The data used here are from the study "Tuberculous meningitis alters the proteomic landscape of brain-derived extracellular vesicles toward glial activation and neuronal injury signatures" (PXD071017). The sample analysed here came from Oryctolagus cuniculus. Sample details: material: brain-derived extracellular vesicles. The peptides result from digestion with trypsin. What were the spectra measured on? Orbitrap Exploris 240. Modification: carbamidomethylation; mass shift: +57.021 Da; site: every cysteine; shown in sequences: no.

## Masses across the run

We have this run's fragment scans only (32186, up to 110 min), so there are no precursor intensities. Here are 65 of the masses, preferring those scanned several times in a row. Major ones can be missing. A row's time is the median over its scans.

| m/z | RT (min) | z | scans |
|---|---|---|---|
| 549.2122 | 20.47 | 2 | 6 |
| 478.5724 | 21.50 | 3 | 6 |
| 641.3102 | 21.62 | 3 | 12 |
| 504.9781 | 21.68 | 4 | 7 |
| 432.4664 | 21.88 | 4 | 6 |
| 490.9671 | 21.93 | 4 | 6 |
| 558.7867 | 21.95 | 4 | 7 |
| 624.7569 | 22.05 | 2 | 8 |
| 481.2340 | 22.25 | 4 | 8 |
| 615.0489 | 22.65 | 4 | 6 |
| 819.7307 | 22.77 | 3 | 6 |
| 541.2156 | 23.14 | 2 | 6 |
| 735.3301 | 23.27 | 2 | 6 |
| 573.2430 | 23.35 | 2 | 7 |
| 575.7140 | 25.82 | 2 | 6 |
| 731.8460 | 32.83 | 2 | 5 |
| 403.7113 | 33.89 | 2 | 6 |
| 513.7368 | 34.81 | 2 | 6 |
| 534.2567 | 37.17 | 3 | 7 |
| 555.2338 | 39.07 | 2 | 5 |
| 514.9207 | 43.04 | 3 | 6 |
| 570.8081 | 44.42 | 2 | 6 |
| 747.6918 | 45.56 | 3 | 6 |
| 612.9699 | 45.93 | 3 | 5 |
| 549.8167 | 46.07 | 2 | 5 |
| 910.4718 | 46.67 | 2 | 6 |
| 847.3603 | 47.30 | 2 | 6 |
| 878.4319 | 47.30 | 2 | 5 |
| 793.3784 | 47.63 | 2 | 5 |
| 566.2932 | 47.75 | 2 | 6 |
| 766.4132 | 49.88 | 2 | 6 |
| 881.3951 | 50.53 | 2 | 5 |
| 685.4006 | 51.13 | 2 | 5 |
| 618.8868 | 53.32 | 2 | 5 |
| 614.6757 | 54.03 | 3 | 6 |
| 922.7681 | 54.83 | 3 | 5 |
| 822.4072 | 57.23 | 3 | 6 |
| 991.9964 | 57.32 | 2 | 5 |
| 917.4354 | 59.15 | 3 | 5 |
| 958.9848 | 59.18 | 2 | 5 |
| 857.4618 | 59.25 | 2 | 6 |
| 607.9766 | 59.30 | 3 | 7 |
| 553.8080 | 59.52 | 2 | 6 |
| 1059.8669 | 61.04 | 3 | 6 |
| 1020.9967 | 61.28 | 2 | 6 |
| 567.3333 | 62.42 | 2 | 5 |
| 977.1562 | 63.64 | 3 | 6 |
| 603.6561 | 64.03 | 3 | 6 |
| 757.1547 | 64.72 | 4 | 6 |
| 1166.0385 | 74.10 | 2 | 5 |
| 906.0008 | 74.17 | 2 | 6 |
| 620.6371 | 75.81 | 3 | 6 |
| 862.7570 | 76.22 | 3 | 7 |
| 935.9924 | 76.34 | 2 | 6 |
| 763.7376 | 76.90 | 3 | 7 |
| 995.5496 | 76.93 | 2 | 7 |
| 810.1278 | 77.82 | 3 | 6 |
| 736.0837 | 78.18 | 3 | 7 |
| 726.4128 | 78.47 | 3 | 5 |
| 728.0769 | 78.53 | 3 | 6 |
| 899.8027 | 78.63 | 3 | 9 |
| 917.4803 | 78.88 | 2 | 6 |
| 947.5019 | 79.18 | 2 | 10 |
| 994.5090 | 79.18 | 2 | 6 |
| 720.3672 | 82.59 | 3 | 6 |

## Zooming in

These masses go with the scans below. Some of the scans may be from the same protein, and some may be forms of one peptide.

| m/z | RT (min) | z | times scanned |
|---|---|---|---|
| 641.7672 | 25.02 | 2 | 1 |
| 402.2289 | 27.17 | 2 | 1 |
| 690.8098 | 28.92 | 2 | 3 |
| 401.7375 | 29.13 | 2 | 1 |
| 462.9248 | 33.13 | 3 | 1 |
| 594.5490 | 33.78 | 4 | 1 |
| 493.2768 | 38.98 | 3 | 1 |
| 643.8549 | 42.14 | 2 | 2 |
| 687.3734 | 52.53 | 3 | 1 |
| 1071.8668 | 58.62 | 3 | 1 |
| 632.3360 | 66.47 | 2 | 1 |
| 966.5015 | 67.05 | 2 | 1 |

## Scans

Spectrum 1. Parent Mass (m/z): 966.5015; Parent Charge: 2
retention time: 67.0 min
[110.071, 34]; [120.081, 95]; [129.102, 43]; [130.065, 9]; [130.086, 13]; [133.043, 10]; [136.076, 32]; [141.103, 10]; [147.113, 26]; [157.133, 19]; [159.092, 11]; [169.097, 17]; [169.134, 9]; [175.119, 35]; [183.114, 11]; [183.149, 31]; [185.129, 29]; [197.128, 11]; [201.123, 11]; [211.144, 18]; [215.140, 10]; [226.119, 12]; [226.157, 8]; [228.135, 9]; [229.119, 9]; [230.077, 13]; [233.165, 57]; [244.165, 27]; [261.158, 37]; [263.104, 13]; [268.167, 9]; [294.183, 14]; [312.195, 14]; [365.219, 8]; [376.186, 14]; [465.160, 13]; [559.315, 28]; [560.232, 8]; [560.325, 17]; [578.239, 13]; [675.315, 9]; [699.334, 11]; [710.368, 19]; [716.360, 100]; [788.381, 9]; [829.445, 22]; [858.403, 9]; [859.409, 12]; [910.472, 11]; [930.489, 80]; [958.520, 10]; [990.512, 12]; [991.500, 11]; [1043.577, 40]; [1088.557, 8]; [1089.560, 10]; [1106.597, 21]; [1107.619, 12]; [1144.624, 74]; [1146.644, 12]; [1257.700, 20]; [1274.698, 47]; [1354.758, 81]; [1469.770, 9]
Putative IDs:
#1 LFDSDPITITIPEEVSR (prob. 99%)
Assigned peaks:
immonium F	120.08
y1	175.12
internal PI-CO	183.15
internal IT-H2O	197.13
internal EV-CO	201.12
internal PI	211.14
internal IT	215.14
internal EV	229.12
a2	233.17
b2	261.16
internal FD	263.10
b3	376.19
internal FDSD	465.16
b5-H2O	560.23
b5	578.24
y6-NH3	699.33
y6	716.36
b7	788.38
y7	829.45
y8	930.49
y9	1043.58
y10	1144.62
y11	1257.70
y12	1354.76
y13	1469.77

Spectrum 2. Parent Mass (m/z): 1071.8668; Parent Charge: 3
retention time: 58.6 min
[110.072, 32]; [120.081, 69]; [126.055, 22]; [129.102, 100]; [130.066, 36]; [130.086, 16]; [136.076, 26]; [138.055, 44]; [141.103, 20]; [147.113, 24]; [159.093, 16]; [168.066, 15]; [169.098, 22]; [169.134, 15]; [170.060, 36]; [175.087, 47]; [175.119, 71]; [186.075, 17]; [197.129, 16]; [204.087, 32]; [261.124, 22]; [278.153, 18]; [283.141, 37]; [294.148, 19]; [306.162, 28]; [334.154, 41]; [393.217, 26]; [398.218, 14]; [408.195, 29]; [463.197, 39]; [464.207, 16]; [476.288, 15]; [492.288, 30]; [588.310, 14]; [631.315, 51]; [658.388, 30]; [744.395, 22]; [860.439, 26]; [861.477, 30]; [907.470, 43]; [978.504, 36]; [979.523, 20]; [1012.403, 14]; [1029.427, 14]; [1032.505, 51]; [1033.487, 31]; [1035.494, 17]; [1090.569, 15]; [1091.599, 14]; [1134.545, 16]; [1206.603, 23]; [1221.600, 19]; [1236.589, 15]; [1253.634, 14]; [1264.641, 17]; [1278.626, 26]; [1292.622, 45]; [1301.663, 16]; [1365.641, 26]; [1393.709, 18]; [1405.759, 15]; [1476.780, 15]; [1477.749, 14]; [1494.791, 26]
Putative IDs: unidentified

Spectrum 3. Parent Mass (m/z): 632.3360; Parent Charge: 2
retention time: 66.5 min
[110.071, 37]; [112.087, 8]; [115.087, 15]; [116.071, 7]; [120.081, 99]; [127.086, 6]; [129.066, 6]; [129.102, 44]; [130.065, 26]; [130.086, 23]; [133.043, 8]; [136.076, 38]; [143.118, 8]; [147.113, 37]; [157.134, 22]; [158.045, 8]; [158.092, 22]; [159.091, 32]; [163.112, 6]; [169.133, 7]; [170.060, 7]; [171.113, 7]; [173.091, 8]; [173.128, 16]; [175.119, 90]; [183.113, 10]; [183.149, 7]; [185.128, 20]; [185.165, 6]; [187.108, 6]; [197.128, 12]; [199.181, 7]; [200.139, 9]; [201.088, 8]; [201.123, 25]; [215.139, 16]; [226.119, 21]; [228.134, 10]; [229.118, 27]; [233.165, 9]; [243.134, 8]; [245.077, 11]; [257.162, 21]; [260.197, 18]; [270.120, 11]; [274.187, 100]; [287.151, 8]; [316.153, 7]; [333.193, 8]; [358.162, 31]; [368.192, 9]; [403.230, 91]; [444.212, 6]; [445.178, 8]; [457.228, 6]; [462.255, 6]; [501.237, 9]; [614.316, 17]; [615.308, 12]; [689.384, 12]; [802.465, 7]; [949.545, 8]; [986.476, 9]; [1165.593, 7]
Putative IDs:
#1 QWFINISDIK (prob. 90%)
Assigned peaks:
immonium F	120.08
y1-H2O	129.10
y1-NH3	130.09
y1	147.11
immonium W	159.09
y2	260.20
a2	287.15
y4	462.26
y6	689.38
y7	802.47
b8-H2O	986.48

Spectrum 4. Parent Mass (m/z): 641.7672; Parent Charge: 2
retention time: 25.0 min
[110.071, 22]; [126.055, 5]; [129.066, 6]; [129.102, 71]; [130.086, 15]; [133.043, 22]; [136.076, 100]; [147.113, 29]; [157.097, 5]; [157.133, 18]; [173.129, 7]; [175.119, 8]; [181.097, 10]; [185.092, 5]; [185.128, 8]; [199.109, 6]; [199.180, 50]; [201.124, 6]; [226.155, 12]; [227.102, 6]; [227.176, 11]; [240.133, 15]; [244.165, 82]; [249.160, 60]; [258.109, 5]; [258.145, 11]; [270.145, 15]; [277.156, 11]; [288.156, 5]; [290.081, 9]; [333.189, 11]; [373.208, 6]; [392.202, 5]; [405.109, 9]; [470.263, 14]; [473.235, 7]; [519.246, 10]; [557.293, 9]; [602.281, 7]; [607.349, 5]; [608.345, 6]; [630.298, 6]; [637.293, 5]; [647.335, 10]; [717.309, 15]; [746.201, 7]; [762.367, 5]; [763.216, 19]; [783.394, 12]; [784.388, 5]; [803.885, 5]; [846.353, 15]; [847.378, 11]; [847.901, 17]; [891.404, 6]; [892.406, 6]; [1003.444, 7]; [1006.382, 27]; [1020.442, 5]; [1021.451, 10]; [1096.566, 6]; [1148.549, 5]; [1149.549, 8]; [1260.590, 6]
Putative IDs:
#1 LYCEDENDPK (prob. 99%)
Assigned peaks:
y1-H2O	129.10
y1-NH3	130.09
immonium C(cam)	133.04
immonium Y	136.08
y1	147.11
y2-H2O	226.16
y2	244.17
a2	249.16
b2	277.16
internal CED	405.11
y4	473.24
y5	602.28
y6	717.31
y7	846.35
y8	1006.38

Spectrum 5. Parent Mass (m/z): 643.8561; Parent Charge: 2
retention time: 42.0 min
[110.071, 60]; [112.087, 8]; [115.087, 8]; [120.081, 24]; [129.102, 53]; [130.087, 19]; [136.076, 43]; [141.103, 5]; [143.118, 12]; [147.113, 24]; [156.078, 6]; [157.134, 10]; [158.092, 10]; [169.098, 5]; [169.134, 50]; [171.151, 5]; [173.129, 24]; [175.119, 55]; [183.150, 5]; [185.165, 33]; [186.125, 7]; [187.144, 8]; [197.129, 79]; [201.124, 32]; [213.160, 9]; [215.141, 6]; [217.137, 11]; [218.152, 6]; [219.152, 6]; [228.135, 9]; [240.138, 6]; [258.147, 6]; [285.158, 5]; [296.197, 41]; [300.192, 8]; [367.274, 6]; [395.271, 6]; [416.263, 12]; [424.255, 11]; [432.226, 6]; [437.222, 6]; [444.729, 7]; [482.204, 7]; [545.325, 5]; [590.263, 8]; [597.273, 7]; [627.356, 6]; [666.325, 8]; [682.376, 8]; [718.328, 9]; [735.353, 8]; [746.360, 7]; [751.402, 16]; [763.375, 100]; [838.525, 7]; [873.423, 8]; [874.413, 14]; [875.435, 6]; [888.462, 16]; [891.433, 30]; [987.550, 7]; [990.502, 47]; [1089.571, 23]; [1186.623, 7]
Putative IDs:
#1 VPVVQPSFGAER via the M+1 peak (prob. 90%)
Assigned peaks:
immonium R-NH3	112.09
immonium F	120.08
y1-NH3	158.09
a2	169.13
y1	175.12
b2	197.13
internal VQ	228.14
b3	296.20
internal PVVQ	424.26
y4	432.23
y6	666.33
y7	763.38
y8-H2O	873.42
y8-NH3	874.41
y8	891.43
y9	990.50
y10	1089.57
y11	1186.62

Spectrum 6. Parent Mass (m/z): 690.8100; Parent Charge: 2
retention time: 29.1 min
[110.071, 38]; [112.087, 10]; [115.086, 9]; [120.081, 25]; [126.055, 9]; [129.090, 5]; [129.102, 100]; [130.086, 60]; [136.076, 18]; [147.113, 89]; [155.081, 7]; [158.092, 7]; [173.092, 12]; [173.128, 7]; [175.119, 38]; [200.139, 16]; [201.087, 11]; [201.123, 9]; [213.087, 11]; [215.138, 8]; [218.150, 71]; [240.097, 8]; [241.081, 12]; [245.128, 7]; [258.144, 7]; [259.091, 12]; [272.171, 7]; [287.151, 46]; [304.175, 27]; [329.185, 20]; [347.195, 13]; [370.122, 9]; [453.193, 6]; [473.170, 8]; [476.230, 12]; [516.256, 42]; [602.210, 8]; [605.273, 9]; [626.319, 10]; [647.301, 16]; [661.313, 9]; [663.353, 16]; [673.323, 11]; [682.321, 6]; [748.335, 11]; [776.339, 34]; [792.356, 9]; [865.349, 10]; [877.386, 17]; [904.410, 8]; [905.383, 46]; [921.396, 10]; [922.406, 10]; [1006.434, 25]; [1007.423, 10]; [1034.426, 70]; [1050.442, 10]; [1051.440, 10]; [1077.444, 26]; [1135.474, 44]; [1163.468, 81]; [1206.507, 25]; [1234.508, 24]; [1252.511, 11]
Putative IDs:
#1 DEASGSSVTAEEAK (prob. 90%)
Assigned peaks:
y1-H2O	129.10
y1-NH3	130.09
y1	147.11
y2-H2O	200.14
y2-NH3	201.12
y2	218.15
y3-H2O	329.19
y3	347.20
y4	476.23
a10	877.39
b10	905.38
a11	1006.43
b11	1034.43
a12	1135.47
b12	1163.47
a13	1206.51
b13	1234.51

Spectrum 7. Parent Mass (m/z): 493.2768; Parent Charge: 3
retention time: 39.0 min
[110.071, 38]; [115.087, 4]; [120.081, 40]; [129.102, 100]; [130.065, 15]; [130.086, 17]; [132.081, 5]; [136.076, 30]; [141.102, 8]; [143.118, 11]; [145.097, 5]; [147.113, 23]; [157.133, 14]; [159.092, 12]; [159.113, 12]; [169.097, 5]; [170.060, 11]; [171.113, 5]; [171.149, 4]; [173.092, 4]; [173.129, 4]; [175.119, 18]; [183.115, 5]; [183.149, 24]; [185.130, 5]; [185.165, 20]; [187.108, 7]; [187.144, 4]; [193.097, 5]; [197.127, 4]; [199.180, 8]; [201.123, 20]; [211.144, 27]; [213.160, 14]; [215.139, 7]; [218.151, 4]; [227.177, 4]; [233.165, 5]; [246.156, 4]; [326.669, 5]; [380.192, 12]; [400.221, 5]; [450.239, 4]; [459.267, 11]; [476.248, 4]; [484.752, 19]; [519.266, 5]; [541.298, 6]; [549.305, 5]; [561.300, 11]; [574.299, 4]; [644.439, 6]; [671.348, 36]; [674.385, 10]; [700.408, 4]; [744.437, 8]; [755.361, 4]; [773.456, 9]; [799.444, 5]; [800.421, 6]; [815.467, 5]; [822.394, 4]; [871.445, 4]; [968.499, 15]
Putative IDs:
#1 VSPLLPANHVTMAK (prob. 99%)
Assigned peaks:
immonium H	110.07
y1-H2O	129.10
y1-NH3	130.09
y1	147.11
a2	159.11
b2-H2O	169.10
b2	187.11
y2-NH3	201.12
y2	218.15
y4	450.24
y9++	484.75
internal PANHV	519.27
y10++	541.30
y5	549.31
y8	871.45
y9	968.50

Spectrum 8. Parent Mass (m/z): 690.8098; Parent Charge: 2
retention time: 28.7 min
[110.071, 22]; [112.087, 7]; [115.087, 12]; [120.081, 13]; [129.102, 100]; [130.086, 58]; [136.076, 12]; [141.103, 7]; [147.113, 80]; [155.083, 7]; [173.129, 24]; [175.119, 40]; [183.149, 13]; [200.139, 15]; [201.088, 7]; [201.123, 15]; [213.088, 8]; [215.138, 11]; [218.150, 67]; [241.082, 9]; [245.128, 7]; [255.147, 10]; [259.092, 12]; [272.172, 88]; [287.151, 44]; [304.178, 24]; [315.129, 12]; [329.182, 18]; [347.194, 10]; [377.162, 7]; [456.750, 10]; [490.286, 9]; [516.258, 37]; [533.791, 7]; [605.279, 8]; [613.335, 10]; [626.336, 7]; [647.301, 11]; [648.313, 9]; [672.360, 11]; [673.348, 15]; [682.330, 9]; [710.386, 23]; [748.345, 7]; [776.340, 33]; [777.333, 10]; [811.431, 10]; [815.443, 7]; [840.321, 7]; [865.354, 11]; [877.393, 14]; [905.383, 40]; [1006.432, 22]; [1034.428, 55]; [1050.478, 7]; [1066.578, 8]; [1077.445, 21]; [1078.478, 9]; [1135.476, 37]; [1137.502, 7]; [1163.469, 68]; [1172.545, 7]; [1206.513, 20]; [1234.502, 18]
The same precursor as scan 6 and at about the same time. Shared peaks include that scan's b10, b11, b12, b13, y1, y2 and y3.
Putative IDs:
#1 DEASGSSVTAEEAK (prob. 90%)
Assigned peaks:
y1-H2O	129.10
y1-NH3	130.09
y1	147.11
y2-H2O	200.14
y2-NH3	201.12
y2	218.15
y3-H2O	329.18
y3	347.19
y6	648.31
a10	877.39
b10	905.38
a11	1006.43
b11	1034.43
a12	1135.48
b12	1163.47
a13	1206.51
b13	1234.50

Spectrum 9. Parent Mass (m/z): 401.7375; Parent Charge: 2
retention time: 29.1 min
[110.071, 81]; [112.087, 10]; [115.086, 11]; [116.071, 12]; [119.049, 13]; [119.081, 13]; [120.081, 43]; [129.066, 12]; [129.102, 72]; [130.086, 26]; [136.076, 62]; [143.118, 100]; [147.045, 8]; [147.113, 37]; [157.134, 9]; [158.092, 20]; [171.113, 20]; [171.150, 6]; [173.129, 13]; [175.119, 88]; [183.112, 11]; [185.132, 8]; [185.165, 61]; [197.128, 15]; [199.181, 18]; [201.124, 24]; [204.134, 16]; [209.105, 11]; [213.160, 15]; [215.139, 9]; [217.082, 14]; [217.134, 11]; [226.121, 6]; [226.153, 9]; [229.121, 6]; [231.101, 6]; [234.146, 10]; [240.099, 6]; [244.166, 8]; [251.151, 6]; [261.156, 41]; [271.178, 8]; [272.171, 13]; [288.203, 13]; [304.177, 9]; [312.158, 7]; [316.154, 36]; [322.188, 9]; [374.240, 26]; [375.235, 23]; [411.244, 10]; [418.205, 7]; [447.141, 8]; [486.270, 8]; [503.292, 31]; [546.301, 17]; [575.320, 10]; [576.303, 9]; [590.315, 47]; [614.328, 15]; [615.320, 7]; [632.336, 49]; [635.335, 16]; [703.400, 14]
Putative IDs:
#1 VLSELGGK (prob. 99%)
Assigned peaks:
y1-H2O	129.10
y1-NH3	130.09
y1	147.11
a2	185.17
y2	204.13
b2	213.16
y3	261.16
y4	374.24
y6	590.32
y7	703.40

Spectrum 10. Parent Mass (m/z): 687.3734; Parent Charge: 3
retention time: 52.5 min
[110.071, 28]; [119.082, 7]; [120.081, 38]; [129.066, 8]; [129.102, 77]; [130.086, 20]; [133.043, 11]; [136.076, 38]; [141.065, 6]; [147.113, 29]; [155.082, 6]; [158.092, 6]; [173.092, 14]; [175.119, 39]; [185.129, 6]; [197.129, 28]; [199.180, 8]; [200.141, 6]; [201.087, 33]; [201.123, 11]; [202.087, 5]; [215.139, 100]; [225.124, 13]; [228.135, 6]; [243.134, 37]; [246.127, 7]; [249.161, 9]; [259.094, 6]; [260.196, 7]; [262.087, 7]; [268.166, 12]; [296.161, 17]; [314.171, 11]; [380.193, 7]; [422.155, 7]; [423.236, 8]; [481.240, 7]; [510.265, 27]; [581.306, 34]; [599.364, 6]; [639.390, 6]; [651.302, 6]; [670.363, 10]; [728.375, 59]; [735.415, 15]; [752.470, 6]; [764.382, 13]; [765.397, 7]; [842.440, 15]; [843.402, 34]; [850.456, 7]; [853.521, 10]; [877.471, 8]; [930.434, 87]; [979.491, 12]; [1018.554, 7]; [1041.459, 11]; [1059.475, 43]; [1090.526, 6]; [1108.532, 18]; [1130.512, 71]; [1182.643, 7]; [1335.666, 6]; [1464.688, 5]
Putative IDs:
#1 TKEEYLINSQTIEHIIK via the M+1 peak (prob. 95%)
Assigned peaks:
immonium H	110.07
y1-H2O	129.10
y1-NH3	130.09
immonium Y	136.08
y1	147.11
y2	260.20
y5	639.39
b5	651.30
y6	752.47
b6	764.38
y14-NH3++	842.44
y7	853.52
b7	877.47
y10	1182.64

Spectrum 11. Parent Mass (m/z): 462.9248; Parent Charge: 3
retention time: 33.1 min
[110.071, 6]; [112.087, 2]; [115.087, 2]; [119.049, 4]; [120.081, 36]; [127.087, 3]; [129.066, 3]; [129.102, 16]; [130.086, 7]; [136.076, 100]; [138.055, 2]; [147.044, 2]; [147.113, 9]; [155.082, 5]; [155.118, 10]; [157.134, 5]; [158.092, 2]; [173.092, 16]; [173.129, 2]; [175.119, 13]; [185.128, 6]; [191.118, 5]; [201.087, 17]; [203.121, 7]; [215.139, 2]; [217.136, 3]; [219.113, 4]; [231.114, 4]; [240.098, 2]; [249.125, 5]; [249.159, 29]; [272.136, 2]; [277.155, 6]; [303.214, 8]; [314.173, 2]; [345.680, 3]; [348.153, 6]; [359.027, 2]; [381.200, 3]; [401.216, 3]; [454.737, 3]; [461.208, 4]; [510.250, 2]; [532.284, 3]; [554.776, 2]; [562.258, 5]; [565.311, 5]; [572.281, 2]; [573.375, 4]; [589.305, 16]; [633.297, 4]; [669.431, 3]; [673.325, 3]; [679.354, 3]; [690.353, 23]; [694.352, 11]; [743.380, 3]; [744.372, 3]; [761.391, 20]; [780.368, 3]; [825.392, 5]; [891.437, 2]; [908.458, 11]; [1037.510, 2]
Putative IDs:
#1 QQIESEVANLKK (prob. 60%)
Assigned peaks:
y1-H2O	129.10
y1-NH3	130.09
y1	147.11
b2-NH3	240.10
y5	573.38
Likely co-fragmented peptide: YLAEFATGNDRK, charge 3, m/z 462.23; its peaks: b2 277.16, y2 303.21, y4 532.28, y5 589.31, y6 690.35, y7 761.39, y8 908.46

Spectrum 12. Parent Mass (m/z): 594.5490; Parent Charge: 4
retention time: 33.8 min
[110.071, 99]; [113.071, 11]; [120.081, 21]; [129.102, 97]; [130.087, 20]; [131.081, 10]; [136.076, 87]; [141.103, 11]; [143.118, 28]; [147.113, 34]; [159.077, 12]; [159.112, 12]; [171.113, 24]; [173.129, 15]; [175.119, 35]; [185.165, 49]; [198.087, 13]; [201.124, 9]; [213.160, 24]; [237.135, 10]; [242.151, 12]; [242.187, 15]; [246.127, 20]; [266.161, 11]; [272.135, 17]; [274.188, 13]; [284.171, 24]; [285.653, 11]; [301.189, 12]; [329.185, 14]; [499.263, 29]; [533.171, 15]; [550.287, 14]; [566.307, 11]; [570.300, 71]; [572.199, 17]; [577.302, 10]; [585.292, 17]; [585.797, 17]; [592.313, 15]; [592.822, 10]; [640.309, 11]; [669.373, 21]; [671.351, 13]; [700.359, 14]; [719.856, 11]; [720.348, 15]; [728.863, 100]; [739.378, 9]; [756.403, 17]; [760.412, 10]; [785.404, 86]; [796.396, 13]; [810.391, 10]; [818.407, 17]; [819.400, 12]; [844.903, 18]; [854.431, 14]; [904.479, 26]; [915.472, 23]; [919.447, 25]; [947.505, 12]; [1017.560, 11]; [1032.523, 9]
Putative IDs:
#1 GTGLVHTAPAHGLEDYSVASQHK (prob. 99%)
Assigned peaks:
immonium H	110.07
y1-H2O	129.10
y1-NH3	130.09
a2	131.08
immonium Y	136.08
internal GL-CO	143.12
y1	147.11
b2	159.08
internal GL	171.11
internal LV-CO	185.17
b3-H2O	198.09
internal LV	213.16
internal VH	237.14
y2-H2O	266.16
y2	284.17
y5++	285.65
a4	301.19
b4	329.19
y4	499.26
b12++	550.29
y5	570.30
y6	669.37
b14++	671.35
b15-H2O++	719.86
b15++	728.86
y7-NH3	739.38
y7	756.40
b16++	810.39
b17-H2O++	844.90

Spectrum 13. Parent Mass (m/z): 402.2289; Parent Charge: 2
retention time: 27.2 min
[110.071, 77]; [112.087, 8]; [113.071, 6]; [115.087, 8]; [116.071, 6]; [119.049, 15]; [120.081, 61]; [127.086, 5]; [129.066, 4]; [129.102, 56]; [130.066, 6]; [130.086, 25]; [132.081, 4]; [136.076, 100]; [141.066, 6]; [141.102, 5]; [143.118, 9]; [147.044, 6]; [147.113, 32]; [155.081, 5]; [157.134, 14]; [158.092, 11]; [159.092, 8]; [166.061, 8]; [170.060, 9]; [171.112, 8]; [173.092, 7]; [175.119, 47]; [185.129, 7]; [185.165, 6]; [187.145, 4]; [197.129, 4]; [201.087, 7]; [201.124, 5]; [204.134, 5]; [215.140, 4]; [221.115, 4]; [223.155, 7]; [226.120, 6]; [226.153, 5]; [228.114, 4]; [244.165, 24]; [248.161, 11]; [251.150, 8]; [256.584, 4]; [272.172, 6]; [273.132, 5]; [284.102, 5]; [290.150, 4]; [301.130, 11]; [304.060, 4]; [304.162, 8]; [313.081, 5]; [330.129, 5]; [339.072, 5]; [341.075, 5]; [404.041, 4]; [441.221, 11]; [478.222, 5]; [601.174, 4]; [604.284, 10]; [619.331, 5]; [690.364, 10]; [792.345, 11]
Putative IDs:
#1 LAEELTK (prob. 90%)
Assigned peaks:
y1-H2O	129.10
y1-NH3	130.09
y1	147.11
a2	157.13
b2	185.13
y2	248.16
y5	619.33
y6	690.36

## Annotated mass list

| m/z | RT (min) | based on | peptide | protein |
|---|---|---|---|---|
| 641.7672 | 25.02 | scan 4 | LYCEDENDPK | IARS2 |
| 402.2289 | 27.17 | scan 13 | LAEELTK | CLU |
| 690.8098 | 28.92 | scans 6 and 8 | DEASGSSVTAEEAK | XRCC5 |
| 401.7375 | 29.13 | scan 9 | VLSELGGK | IARS2 |
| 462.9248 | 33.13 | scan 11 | QQIESEVANLKK (uncertain) | COPS7A, if the peptide is right |
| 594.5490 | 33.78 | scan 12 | GTGLVHTAPAHGLEDYSVASQHK | IARS2 |
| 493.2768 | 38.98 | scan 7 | VSPLLPANHVTMAK | IARS2 |
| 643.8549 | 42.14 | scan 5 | VPVVQPSFGAER via the M+1 peak | DST |
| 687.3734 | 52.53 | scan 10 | TKEEYLINSQTIEHIIK via the M+1 peak | IARS2 |
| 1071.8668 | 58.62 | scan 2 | unlabelled | - |
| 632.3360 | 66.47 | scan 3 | QWFINISDIK | IARS2 |
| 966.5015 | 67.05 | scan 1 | LFDSDPITITIPEEVSR | CLU |

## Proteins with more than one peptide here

- Scans 1 and 13: 2 peptides of Clusterin (CLU, Q9XSC5). These scans cover residues 331-337 and 407-423 of its 447 residues.
- Scans 3, 4, 7, 9, 10 and 12: 6 peptides of Isoleucine--tRNA ligase, mitochondrial (IARS2, G1SZ93). These scans cover residues 259-266, 469-505, 576-585, 635-651 and 902-911 of its 1108 residues.